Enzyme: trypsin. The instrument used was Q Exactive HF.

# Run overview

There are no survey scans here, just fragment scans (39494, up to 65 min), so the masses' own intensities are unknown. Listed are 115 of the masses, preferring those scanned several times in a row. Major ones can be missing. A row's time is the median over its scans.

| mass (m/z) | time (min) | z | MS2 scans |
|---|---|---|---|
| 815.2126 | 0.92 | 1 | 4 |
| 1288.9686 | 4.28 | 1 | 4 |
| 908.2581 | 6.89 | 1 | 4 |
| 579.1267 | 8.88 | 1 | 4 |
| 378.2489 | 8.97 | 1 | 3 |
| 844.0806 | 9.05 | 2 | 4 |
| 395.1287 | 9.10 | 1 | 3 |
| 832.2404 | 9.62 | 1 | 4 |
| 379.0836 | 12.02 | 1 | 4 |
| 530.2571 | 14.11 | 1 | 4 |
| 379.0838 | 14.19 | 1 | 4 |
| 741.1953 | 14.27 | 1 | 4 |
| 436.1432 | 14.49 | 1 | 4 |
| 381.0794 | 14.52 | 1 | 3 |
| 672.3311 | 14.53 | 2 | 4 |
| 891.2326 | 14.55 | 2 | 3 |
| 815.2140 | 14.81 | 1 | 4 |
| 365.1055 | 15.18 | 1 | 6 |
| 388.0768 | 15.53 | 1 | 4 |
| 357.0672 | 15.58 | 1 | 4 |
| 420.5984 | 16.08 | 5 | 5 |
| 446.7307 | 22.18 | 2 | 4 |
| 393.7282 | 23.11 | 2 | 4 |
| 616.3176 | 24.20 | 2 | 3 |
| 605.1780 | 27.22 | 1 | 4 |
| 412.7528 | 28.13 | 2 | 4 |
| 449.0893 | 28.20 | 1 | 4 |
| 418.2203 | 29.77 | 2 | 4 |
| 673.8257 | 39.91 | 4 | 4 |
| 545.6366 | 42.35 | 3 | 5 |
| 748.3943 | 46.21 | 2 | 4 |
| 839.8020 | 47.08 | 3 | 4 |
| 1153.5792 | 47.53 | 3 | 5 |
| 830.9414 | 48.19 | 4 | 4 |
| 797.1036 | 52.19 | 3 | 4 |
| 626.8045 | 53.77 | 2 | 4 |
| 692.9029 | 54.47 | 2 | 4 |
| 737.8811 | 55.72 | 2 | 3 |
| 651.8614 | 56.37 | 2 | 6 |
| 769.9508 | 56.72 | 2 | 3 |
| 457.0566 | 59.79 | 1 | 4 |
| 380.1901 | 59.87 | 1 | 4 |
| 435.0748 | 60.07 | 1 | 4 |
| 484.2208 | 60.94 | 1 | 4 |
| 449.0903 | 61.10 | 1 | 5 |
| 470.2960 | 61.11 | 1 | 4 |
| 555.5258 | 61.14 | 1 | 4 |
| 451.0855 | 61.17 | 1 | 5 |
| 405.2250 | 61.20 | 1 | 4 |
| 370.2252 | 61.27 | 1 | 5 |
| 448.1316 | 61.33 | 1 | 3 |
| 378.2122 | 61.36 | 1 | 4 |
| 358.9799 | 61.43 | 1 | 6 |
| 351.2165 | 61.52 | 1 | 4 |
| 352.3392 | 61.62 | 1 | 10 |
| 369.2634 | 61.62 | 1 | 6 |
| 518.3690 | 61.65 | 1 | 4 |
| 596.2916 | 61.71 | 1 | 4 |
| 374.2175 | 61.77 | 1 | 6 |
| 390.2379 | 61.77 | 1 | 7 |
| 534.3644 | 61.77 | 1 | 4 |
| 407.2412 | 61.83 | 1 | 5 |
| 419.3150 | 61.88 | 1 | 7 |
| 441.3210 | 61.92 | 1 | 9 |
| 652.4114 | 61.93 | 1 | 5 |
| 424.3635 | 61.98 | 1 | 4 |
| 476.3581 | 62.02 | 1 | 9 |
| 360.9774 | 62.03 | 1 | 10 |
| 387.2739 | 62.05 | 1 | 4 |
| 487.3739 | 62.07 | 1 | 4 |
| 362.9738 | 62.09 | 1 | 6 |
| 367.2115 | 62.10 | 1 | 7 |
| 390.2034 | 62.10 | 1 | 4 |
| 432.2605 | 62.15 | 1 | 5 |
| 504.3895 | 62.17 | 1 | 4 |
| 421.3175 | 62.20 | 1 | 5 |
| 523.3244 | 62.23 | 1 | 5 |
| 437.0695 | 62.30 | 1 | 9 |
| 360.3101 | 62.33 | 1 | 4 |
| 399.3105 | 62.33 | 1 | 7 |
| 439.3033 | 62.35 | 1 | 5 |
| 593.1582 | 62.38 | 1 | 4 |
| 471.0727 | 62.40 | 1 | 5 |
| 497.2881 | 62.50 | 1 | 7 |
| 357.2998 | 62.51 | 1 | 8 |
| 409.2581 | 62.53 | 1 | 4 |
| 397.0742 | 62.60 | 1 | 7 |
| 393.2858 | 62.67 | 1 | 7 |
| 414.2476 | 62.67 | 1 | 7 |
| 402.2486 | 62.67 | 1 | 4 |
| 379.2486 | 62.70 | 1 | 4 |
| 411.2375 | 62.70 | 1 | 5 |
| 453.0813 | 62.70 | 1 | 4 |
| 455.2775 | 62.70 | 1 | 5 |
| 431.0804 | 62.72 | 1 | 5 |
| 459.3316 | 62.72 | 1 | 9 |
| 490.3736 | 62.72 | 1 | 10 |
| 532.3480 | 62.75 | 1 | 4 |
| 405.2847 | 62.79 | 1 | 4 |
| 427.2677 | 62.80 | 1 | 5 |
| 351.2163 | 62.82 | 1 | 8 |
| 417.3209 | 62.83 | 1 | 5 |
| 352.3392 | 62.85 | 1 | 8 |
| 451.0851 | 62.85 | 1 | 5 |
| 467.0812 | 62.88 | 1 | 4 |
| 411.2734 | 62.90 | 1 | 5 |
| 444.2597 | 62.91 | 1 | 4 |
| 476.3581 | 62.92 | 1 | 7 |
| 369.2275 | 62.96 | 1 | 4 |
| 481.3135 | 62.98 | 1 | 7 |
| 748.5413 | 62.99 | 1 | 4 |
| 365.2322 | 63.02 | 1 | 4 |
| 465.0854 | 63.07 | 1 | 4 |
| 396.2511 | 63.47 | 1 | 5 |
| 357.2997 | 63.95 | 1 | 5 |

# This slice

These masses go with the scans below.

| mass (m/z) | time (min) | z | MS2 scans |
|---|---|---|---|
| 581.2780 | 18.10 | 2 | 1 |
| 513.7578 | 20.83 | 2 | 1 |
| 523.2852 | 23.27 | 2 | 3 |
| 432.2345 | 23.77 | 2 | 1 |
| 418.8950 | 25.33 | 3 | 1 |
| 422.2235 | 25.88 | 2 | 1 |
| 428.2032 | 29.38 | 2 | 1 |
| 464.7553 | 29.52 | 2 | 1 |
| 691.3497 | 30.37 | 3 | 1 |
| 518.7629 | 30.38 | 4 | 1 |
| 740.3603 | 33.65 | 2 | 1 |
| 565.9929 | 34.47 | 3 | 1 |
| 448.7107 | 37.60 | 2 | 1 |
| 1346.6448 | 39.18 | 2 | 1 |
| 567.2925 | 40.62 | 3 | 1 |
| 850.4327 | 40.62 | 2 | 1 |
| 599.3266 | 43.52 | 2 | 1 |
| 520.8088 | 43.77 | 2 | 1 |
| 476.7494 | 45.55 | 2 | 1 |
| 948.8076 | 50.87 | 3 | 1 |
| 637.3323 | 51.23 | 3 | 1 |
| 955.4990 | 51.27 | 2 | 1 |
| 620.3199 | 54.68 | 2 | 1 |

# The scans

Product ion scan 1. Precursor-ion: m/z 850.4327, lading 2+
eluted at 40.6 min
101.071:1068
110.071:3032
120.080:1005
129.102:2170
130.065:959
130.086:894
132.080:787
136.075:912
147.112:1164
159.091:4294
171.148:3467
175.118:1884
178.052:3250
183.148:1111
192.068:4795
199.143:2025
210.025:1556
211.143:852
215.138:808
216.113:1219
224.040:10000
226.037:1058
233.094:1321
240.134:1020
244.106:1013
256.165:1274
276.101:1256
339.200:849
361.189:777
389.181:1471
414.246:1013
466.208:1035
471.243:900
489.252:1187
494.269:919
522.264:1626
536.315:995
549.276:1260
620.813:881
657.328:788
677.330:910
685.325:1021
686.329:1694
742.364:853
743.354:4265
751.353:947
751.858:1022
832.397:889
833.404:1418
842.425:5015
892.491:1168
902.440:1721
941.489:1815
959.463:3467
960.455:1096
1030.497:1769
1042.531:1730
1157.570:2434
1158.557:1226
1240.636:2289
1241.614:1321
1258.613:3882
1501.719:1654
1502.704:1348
Candidates: {"VVGWTDTVVGHSWTR": "99%"}
Identified fragments:
mz,ion
110.07,immonium H
159.09,immonium W
171.15,a2
175.12,y1
199.14,b2
256.17,b3
471.24,y8++
549.28,y4
620.81,y11-H2O++
686.33,y5
742.36,y13-H2O++
743.35,y6
751.35,y13++
751.86,y13++ M+1
842.43,y7
941.49,y8
1042.53,y9
1157.57,y10
1258.61,y11
1501.72,y13

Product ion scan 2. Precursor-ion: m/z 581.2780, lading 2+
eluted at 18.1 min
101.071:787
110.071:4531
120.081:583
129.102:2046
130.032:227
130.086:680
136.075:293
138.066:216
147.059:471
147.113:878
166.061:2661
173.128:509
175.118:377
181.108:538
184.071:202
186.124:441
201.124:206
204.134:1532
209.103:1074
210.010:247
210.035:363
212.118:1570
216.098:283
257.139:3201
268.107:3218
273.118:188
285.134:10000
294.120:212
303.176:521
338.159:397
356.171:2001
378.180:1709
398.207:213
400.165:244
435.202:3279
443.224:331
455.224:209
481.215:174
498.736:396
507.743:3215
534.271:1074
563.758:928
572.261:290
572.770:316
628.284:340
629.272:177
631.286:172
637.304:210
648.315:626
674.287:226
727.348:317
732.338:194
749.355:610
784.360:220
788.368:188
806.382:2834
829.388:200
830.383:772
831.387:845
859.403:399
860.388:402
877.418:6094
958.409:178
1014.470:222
Candidates: {"FHAGTNVGC[+71.0371]GK": "90%"}
Identified fragments:
mz,ion
110.07,immonium H
120.08,immonium F
129.10,y1-H2O
130.09,y1-NH3
147.11,y1
181.11,int(HA-CO)
186.12,y2-H2O
204.13,y2
209.10,int(HA)
216.10,int(TN)
257.14,a2
273.12,int(GTN)
285.13,b2
338.16,b3-H2O
356.17,b3
378.18,y3
435.20,y4
498.74,y10-H2O++
507.74,y10++
534.27,y5
628.28,b6
631.29,y6-NH3
648.32,y6
727.35,b7
732.34,y7-NH3
749.36,y7
788.37,y8-H2O
806.38,y8
859.40,y9-H2O
860.39,y9-NH3
877.42,y9
1014.47,y10

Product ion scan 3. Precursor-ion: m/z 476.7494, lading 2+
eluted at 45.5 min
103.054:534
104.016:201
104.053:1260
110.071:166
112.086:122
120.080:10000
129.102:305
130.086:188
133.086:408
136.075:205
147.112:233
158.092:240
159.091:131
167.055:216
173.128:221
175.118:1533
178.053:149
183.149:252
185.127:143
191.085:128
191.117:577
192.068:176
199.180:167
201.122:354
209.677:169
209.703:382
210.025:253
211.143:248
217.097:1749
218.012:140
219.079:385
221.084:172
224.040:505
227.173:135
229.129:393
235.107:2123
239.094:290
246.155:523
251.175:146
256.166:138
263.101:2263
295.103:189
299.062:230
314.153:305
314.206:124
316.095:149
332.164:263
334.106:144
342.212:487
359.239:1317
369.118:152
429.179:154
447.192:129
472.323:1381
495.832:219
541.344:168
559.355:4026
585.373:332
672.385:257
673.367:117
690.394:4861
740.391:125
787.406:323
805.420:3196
Candidates: {"FDMSLLAR": "99%"}
Identified fragments:
mz,ion
104.05,immonium M
112.09,immonium R-NH3
120.08,immonium F
158.09,y1-NH3
173.13,int(SL-CO)
175.12,y1
185.13,int(LA)
191.09,int(MS-CO)
199.18,int(LL-CO)
201.12,int(SL)
219.08,int(MS)
227.17,int(LL)
229.13,y2-NH3
235.11,a2
246.16,y2
263.10,b2
314.15,int(MSL-H2O)
314.21,int(SLL)
316.10,int(DMS-H2O)
332.16,int(MSL)
334.11,int(DMS)
342.21,y3-NH3
359.24,y3
447.19,int(DMSL)
472.32,y4
541.34,y5-H2O
559.36,y5
672.39,y6-H2O
673.37,y6-NH3
690.39,y6
787.41,y7-H2O
805.42,y7

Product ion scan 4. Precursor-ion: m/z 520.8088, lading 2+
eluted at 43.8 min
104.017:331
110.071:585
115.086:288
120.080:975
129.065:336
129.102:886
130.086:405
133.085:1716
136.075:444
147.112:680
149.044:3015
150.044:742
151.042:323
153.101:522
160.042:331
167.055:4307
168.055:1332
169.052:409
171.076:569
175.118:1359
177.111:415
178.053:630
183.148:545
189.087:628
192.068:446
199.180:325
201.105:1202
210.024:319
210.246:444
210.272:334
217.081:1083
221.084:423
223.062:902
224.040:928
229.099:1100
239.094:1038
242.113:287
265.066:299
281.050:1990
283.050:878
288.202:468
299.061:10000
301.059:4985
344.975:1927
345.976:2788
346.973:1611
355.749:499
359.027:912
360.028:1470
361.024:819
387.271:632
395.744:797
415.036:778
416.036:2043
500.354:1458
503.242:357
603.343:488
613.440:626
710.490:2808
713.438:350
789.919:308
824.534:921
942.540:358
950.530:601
Candidates: {"TDNPLLVLR": "90%"}
Identified fragments:
mz,ion
175.12,y1
189.09,a2
217.08,b2
288.20,y2
355.75,y6++
387.27,y3
500.35,y4
613.44,y5
710.49,y6
824.53,y7

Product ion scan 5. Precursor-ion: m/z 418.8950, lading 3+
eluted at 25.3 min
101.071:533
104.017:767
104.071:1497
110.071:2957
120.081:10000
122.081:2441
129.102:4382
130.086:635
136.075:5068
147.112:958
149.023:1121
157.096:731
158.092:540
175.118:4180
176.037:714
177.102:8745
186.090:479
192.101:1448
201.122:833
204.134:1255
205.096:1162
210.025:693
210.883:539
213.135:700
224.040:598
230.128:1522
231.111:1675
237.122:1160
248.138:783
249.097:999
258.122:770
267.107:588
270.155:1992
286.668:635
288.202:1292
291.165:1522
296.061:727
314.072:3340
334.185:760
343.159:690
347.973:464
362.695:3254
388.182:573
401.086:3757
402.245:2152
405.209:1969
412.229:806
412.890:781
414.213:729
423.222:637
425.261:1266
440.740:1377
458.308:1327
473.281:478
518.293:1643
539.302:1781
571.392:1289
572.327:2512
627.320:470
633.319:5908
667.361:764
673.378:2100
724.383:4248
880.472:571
Candidates: {"QFVGVGGAHNLR": "99%"}
Identified fragments:
mz,ion
101.07,a1
110.07,immonium H
120.08,immonium F
158.09,y1-NH3
175.12,y1
248.14,a2
258.12,b2-H2O
270.16,y4++
288.20,y2
334.19,y6++
362.70,y7++
402.25,y3
412.23,y8++
412.89,parent-H2O+++
414.21,b4-H2O
440.74,y9++
539.30,y4
627.32,b7-H2O
667.36,y6
724.38,y7
880.47,y9
Another precursor seems to contribute: GFDINSGK, 2+, precursor 419.21. Ions: y1 147.11, y2 204.13, b2 205.10, y3 291.17, y4 405.21, y5 518.29, y6 633.32

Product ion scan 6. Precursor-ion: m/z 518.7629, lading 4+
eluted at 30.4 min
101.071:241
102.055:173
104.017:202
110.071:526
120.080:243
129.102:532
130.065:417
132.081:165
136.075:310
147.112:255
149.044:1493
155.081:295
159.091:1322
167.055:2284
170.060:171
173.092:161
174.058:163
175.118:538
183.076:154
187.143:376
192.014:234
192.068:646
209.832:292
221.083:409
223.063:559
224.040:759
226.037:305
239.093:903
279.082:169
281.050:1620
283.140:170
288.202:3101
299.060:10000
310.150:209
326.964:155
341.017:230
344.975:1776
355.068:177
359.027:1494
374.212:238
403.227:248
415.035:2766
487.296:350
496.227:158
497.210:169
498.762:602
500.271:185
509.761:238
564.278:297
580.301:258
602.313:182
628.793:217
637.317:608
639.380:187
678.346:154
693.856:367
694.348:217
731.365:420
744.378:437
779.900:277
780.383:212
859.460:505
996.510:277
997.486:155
Candidates: {"QAGAWATINYHKEDIAQR": "99%"}
Identified fragments:
mz,ion
101.07,a1
102.06,immonium E
110.07,immonium H
136.08,immonium Y
159.09,immonium W
175.12,y1
183.08,b2-NH3
310.15,b4-H2O
374.21,y3
487.30,y4
496.23,b5-H2O
497.21,b5-NH3
498.76,y8++
580.30,y9++
628.79,y10-NH3++
637.32,y10++
693.86,y11++
731.37,y6
744.38,y12++
779.90,y13++
859.46,y7
996.51,y8

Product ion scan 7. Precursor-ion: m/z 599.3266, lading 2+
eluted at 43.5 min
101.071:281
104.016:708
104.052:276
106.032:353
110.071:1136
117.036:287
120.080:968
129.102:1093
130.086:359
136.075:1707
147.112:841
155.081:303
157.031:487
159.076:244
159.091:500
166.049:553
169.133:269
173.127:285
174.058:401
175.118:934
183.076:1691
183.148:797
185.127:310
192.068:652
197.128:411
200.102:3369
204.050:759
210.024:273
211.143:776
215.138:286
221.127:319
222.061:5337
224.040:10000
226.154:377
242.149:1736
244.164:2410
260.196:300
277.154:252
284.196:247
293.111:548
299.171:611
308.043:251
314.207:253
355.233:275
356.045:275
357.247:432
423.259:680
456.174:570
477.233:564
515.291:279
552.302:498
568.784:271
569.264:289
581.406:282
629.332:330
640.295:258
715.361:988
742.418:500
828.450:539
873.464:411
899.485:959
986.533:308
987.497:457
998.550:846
Candidates: {"AQVAIYEYLK": "99%"}
Identified fragments:
mz,ion
101.07,immonium Q
129.10,y1-H2O
130.09,y1-NH3
136.08,immonium Y
147.11,y1
183.08,b2-NH3
200.10,b2
260.20,y2
284.20,int(VAI)
299.17,b3
423.26,y3
456.17,int(YEY)
477.23,int(AIYE)
552.30,y4
629.33,b6-NH3
715.36,y5
828.45,y6
899.49,y7
998.55,y8

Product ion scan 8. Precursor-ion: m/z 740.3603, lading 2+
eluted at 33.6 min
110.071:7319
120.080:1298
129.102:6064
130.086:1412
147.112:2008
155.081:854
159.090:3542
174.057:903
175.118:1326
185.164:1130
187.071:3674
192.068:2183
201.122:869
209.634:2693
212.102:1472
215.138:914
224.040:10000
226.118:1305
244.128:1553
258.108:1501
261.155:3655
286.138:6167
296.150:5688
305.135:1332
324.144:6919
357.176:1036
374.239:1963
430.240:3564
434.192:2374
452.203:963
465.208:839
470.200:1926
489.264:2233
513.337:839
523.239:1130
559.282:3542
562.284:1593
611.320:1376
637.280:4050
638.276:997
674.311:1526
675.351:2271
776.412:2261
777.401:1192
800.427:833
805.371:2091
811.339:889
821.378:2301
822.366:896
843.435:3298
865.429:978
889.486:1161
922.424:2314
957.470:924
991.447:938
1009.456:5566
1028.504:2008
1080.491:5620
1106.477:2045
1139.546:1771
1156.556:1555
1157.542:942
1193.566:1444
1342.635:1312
Candidates: {"HWQANPAWDLNK": "99%"}
Identified fragments:
mz,ion
110.07,immonium H
129.10,y1-H2O
130.09,y1-NH3
147.11,y1
159.09,immonium W
212.10,int(NP)
244.13,y2-NH3
261.16,y2
296.15,a2
324.14,b2
374.24,y3
434.19,b3-H2O
452.20,b3
470.20,int(PAWD)
489.26,y4
523.24,b4
637.28,b5
675.35,y5
805.37,b7
843.44,y7
957.47,y8
991.45,b8
1028.50,y9
1106.48,b9
1139.55,y10-NH3
1156.56,y10
1342.64,y11

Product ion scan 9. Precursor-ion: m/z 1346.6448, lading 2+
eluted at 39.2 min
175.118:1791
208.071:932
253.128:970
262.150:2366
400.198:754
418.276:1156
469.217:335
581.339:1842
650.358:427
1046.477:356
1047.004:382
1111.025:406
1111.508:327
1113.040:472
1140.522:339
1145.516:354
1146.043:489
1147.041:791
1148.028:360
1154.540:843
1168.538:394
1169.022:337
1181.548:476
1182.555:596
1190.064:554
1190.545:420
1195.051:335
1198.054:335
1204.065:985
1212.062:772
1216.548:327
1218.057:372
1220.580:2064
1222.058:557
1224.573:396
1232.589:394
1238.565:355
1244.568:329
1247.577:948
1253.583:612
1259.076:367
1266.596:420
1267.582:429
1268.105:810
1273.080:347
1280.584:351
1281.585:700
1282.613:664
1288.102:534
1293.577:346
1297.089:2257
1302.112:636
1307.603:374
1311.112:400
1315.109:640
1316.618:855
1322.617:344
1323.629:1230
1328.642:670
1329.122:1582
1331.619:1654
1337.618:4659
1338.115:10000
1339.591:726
Candidates: not identified

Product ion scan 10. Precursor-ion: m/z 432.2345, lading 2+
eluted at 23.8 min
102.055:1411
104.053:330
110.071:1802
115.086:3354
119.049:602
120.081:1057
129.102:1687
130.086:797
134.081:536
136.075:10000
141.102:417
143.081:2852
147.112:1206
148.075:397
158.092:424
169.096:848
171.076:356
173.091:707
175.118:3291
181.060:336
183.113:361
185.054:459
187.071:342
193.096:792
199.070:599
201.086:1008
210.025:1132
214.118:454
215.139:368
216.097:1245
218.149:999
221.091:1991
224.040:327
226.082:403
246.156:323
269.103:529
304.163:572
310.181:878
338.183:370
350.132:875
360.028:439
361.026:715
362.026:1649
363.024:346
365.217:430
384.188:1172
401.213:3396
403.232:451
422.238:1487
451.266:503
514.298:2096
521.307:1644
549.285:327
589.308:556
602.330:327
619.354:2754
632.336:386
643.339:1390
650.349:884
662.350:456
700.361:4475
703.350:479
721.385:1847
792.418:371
Candidates: {"AAAEVGFAK": "99%"}
Identified fragments:
mz,ion
102.06,immonium E
115.09,a2
120.08,immonium F
129.10,y1-H2O
130.09,y1-NH3
143.08,b2
147.11,y1
214.12,b3
218.15,y2
365.22,y3
422.24,y4
521.31,y5
632.34,y6-H2O
650.35,y6
721.39,y7
792.42,y8
Another precursor seems to contribute: YGELPER, 2+, precursor 432.22. Ions: y1 175.12, b2 221.09, y2 304.16, b3 350.13, y3 401.21, y4 514.30, y5 643.34, y6 700.36

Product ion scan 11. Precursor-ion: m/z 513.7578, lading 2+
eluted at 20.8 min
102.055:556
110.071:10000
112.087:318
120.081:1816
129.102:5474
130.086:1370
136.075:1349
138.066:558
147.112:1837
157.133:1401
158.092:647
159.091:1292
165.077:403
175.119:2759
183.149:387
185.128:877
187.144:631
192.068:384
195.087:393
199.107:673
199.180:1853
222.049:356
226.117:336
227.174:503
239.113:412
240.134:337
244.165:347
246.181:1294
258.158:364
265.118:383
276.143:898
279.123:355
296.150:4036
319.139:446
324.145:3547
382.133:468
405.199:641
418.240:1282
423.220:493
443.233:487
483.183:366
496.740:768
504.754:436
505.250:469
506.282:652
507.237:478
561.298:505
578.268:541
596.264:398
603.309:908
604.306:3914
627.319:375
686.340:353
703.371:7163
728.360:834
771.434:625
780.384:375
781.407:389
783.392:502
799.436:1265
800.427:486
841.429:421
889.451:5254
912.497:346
Candidates: {"HWVGESGVR": "99%"}
Identified fragments:
mz,ion
102.06,immonium E
110.07,immonium H
112.09,immonium R-NH3
158.09,y1-NH3
159.09,immonium W
175.12,y1
296.15,a2
324.15,b2
405.20,b3-H2O
418.24,y4
504.75,parent-H2O++
505.25,parent-NH3++
604.31,y6
686.34,y7-NH3
703.37,y7
889.45,y8

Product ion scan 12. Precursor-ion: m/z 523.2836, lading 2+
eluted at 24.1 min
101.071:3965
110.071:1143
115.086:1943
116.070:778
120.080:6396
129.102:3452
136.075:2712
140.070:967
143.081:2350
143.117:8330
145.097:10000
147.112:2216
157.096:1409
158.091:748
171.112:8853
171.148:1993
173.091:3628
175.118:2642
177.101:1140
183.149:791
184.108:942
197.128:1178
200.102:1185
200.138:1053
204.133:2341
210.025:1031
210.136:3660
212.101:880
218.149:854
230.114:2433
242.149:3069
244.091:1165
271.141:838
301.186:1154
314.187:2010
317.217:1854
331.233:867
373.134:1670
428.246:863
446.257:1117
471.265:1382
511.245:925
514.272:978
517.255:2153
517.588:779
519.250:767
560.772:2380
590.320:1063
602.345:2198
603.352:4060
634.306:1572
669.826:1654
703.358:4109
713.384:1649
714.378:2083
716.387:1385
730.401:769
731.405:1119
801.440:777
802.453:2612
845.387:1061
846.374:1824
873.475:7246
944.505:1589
Candidates: {"TAGINEEIAK": "90%"}
Identified fragments:
mz,ion
129.10,y1-H2O
145.10,a2
147.11,y1
173.09,b2
200.14,y2-H2O
212.10,b3-H2O
218.15,y2
230.11,b3
331.23,y3
373.13,int(NEE)
514.27,parent-H2O++
703.36,y6
873.48,y8
944.51,y9
Another precursor seems to contribute: VAAAQGVELGK, 2+, precursor 521.80. Ions: b2 171.11, y2 204.13, b3 242.15, y3 317.22, y4 446.26, y6 602.35, y8 801.44

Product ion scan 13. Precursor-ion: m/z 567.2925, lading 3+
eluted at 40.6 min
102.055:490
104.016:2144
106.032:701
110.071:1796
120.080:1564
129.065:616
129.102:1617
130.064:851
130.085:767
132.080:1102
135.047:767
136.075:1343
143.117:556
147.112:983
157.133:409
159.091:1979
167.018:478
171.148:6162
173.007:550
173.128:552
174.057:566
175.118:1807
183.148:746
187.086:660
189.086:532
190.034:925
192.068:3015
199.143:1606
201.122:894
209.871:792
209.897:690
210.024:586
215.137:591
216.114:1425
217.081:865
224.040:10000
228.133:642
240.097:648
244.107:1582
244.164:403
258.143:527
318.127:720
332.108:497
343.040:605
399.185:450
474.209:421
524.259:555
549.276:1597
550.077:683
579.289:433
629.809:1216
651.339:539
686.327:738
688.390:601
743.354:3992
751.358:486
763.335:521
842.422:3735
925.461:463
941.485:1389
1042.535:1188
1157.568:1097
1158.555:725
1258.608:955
Same neutral mass as scan 1, in a different charge state and at about the same time. Shared peaks include scan 1's y5, y6, y7, y8, y9, y10, y11 and y13++.
Candidates: {"VVGWTDTVVGHSWTR": "99%"}
Identified fragments:
mz,ion
110.07,immonium H
159.09,immonium W
171.15,a2
175.12,y1
199.14,b2
318.13,int(TDT)
549.28,y4
579.29,y10++
629.81,y11++
686.33,y5
743.35,y6
751.36,y13++
842.42,y7
941.49,y8
1042.54,y9
1157.57,y10
1258.61,y11

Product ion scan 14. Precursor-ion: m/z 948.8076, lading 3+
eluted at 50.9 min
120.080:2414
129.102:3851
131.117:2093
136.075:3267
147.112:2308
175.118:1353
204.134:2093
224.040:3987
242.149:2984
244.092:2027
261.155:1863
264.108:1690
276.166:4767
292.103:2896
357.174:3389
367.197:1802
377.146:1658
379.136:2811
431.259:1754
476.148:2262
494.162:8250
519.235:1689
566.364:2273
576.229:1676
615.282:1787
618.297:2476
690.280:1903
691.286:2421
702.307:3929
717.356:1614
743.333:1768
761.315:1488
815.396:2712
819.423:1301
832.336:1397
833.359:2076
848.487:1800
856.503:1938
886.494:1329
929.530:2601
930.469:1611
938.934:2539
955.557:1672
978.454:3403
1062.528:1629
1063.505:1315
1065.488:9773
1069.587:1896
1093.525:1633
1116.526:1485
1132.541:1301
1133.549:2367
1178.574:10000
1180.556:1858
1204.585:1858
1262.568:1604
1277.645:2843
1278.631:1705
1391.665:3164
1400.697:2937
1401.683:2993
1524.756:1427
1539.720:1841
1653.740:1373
Candidates: {"LRPYLGVGVNYTTFFDEKFNDYGK selected as M+1": "90%"}
Identified fragments:
mz,ion
120.08,immonium F
129.10,y1-H2O
136.08,immonium Y
147.11,y1
175.12,b3-H2O++
204.13,y2
367.20,y3
743.33,y6
856.50,b8
1063.51,y18-H2O++
1262.57,y10

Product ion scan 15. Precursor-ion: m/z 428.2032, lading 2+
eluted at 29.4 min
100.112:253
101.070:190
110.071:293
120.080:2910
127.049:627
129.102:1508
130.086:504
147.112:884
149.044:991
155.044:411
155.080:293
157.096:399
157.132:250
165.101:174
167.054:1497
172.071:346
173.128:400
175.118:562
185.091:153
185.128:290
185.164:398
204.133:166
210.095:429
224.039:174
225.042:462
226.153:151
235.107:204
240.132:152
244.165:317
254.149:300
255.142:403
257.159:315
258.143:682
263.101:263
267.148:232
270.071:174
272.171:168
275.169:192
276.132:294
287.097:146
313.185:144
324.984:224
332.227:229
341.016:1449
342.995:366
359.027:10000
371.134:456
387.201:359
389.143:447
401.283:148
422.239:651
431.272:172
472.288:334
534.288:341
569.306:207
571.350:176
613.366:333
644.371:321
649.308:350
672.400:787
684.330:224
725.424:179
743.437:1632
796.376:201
Candidates: {"GNDFFQK": "99%"}
Identified fragments:
mz,ion
101.07,immonium Q
120.08,immonium F
129.10,y1-H2O
130.09,y1-NH3
147.11,y1
155.04,b2-NH3
172.07,b2
257.16,y2-H2O
258.14,y2-NH3
270.07,b3-NH3
275.17,y2
287.10,b3
422.24,y3
569.31,y4
684.33,y5
Another precursor seems to contribute: SPGVFFDSDKGK, 3+, precursor 428.55. Ions: b2 185.09, y2 204.13, y3 332.23, y5 534.29, y6 649.31, y7 796.38

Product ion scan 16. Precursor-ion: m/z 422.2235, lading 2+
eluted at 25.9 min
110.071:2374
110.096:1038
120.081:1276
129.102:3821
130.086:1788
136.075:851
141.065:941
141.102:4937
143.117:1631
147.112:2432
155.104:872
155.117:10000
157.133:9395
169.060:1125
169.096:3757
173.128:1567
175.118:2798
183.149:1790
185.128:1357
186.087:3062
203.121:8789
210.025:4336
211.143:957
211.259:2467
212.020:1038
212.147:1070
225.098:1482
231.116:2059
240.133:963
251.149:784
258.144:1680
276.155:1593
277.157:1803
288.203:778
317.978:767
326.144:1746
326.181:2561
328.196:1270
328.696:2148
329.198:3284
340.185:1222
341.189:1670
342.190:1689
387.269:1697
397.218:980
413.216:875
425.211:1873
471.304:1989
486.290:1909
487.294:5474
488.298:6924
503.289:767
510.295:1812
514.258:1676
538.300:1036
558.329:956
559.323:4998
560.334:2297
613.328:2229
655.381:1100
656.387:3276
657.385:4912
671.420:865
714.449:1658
Candidates: {"M[Oxidation]PPDVIR": "25%"}
Identified fragments:
mz,ion
175.12,y1
288.20,y2
387.27,y3
413.22,parent-H2O++

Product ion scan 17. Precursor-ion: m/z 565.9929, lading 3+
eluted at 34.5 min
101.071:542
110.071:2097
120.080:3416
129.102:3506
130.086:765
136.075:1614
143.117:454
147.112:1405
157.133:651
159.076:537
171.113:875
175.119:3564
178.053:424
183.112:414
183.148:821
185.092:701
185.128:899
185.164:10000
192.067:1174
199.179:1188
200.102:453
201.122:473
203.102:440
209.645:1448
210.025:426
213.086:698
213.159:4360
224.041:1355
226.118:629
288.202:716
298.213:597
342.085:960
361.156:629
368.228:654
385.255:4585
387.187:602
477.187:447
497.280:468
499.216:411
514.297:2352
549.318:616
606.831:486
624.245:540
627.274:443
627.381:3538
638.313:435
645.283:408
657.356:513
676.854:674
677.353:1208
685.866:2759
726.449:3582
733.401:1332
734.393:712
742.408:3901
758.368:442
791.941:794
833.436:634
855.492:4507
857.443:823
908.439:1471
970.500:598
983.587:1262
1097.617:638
Candidates: {"IVIGTDNKEVIEPIR": "99%"}
Identified fragments:
mz,ion
143.12,int(IG-CO)
159.08,int(GT)
171.11,int(IG)
175.12,y1
185.16,a2
213.16,b2
288.20,y2
368.23,y3-NH3
385.26,y3
387.19,int(IGTD)
514.30,y4
549.32,y9++
606.83,y10++
627.38,y5
657.36,y11++
676.85,y12-H2O++
677.35,y12-NH3++
685.87,y12++
726.45,y6
733.40,y13-H2O++
742.41,y13++
791.94,y14++
855.49,y7
983.59,y8

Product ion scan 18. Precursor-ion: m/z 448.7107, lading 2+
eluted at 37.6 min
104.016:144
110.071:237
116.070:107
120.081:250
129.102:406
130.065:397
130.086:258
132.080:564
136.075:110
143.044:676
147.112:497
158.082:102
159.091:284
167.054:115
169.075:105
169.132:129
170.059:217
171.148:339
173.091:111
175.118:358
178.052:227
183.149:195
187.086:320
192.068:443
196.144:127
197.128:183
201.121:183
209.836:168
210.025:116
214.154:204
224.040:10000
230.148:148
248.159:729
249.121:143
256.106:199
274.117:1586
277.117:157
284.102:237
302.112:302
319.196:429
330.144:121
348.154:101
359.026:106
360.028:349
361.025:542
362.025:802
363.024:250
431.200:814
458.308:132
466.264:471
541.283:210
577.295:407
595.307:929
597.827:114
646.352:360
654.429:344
Candidates: {"DWEFATK": "99%"}
Identified fragments:
mz,ion
120.08,immonium F
129.10,y1-H2O
130.09,y1-NH3
147.11,y1
159.09,immonium W
230.15,y2-H2O
248.16,y2
274.12,a2
284.10,b2-H2O
302.11,b2
319.20,y3
330.14,int(EFA-H2O)
348.15,int(EFA)
466.26,y4
577.30,y5-H2O
595.31,y5

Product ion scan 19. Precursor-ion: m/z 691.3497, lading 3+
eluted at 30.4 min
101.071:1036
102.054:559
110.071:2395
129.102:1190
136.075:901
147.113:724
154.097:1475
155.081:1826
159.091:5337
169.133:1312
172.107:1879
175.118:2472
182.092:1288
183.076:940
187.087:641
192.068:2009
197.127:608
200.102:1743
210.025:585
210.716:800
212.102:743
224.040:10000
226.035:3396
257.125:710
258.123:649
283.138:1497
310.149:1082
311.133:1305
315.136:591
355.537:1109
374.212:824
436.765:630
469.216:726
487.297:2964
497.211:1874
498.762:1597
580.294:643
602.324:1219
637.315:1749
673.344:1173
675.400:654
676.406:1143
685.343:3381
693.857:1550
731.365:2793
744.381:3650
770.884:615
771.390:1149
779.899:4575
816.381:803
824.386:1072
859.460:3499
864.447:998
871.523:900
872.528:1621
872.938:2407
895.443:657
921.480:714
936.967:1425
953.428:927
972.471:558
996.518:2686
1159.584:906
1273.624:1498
Same neutral mass as scan 6, in a different charge state and at about the same time. The peaks in common include that scan's y7, y8, y8++, y9++, y10++, y11++, y12++ and y13++.
Candidates: {"QAGAWATINYHKEDIAQR": "99%"}
Identified fragments:
mz,ion
101.07,a1
102.05,immonium E
110.07,immonium H
136.08,immonium Y
159.09,immonium W
172.11,a2
175.12,y1
182.09,b2-H2O
183.08,b2-NH3
200.10,b2
257.13,b3
258.12,int(AW)
310.15,b4-H2O
311.13,b4-NH3
374.21,y3
487.30,y4
497.21,b5-NH3
498.76,y8++
580.29,y9++
602.32,y5
637.32,y10++
685.34,parent-H2O+++
693.86,y11++
731.37,y6
744.38,y12++
771.39,y13-NH3++
779.90,y13++
859.46,y7
872.94,y14++
895.44,b9-H2O
936.97,y16++
996.52,y8
1159.58,y9
1273.62,y10

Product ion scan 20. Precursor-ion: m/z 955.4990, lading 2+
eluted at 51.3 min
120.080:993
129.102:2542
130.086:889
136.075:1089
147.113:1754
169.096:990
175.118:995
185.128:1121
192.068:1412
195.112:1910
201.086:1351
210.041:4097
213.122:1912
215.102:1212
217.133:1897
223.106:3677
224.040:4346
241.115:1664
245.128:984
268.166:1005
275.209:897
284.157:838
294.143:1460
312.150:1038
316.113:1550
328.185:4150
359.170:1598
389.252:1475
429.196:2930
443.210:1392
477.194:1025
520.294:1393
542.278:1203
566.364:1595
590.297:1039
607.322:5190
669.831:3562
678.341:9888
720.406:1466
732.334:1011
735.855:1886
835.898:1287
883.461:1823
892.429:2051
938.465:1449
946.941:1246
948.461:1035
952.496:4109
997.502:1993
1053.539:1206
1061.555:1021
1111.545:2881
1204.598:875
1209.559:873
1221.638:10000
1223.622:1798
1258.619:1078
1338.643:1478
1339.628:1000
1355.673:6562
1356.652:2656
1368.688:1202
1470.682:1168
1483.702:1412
Candidates: {"VDIVDFPATPVAMIEHR": "90%"}
Identified fragments:
mz,ion
120.08,immonium F
175.12,y1
215.10,b2
328.19,b3
542.28,b5
952.50,y8
1053.54,y9
1204.60,y11-NH3
1221.64,y11
1338.64,b13-H2O
1356.65,b13
1368.69,y12
1483.70,y13

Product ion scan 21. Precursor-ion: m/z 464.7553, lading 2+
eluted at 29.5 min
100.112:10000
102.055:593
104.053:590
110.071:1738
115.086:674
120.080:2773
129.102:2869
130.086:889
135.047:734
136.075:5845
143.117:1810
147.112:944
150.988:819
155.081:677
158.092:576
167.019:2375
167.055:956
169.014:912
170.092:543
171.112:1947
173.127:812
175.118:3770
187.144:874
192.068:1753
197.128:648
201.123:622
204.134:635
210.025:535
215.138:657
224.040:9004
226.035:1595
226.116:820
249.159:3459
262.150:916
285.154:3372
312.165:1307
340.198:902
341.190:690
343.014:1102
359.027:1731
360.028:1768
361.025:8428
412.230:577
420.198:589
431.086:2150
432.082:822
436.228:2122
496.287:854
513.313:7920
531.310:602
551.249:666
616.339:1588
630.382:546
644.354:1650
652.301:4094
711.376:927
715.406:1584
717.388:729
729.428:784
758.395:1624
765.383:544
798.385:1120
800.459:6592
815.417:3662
Candidates: {"LGNMPQIR": "99%"}
Identified fragments:
mz,ion
104.05,immonium M
143.12,a2
158.09,y1-NH3
171.11,b2
175.12,y1
285.15,b3
496.29,y4-NH3
513.31,y4
644.35,y5
758.40,y6
798.39,y7-NH3
815.42,y7

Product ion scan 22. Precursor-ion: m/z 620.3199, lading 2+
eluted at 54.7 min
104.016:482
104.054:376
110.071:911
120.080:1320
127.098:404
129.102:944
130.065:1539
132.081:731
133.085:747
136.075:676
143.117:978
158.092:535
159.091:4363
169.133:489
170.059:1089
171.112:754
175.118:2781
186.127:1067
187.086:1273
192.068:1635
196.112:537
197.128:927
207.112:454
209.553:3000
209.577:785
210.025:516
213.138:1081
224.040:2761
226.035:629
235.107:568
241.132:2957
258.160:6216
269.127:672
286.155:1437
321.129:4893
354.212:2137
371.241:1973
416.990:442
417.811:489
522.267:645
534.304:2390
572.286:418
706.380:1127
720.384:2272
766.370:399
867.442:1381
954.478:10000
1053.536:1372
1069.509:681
Candidates: {"WVSFWYPVR": "99%"}
Identified fragments:
mz,ion
120.08,immonium F
136.08,immonium Y
158.09,y1-NH3
159.09,immonium W
169.13,int(PV-CO)
175.12,y1
197.13,int(PV)
207.11,int(SF-CO)
235.11,int(SF)
258.16,a2
286.16,b2
354.21,y3-NH3
371.24,y3
534.30,y4
720.38,y5
867.44,y6
954.48,y7
1053.54,y8

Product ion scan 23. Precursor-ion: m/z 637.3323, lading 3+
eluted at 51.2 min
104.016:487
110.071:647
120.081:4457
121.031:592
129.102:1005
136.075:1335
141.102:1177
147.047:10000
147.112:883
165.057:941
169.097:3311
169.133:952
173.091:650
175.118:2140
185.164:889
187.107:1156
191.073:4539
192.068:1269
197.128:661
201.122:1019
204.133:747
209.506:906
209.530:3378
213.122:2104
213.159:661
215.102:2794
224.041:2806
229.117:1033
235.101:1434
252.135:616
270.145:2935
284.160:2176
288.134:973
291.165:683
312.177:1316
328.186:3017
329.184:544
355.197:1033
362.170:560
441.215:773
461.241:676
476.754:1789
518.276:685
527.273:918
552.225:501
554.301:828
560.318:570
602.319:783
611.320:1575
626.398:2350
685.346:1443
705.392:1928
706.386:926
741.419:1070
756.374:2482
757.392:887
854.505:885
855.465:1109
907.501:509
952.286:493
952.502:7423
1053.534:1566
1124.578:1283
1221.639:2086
The same neutral mass as scan 20, at another charge and at about the same time. Shared peaks include scan 20's b2, b3, y1, y8, y9 and y11.
Candidates: {"VDIVDFPATPVAMIEHR": "99%"}
Identified fragments:
mz,ion
110.07,immonium H
120.08,immonium F
175.12,y1
187.11,a2
215.10,b2
252.14,int(PAT-H2O)
270.15,int(PAT)
312.18,y2
328.19,b3
362.17,int(VDF)
441.22,y3
476.75,y8++
518.28,y9-H2O++
527.27,y9++
554.30,y4
602.32,y11-H2O++
611.32,y11++
685.35,y5
756.37,y6
855.47,y7
952.50,y8
1053.53,y9
1124.58,y10
1221.64,y11

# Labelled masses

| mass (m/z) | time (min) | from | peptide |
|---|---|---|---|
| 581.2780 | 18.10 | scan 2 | FHAGTNVGC[+71.0371]GK |
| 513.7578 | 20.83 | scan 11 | HWVGESGVR |
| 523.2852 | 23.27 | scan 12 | TAGINEEIAK |
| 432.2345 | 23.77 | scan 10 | AAAEVGFAK |
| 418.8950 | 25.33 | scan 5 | QFVGVGGAHNLR |
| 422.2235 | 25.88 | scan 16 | M[Oxidation]PPDVIR (only a guess) |
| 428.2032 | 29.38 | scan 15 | GNDFFQK |
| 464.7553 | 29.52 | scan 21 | LGNMPQIR |
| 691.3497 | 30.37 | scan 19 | QAGAWATINYHKEDIAQR |
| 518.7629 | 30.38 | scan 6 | QAGAWATINYHKEDIAQR |
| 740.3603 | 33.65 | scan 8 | HWQANPAWDLNK |
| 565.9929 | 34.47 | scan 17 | IVIGTDNKEVIEPIR |
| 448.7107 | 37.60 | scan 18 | DWEFATK |
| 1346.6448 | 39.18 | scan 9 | unassigned |
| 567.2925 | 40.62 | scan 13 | VVGWTDTVVGHSWTR |
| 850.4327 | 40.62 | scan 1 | VVGWTDTVVGHSWTR |
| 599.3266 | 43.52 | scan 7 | AQVAIYEYLK |
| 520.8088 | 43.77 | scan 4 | TDNPLLVLR |
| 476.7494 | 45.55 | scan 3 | FDMSLLAR |
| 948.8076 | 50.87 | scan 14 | LRPYLGVGVNYTTFFDEKFNDYGK selected as M+1 |
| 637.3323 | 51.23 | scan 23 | VDIVDFPATPVAMIEHR |
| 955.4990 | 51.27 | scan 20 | VDIVDFPATPVAMIEHR |
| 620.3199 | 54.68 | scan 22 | WVSFWYPVR |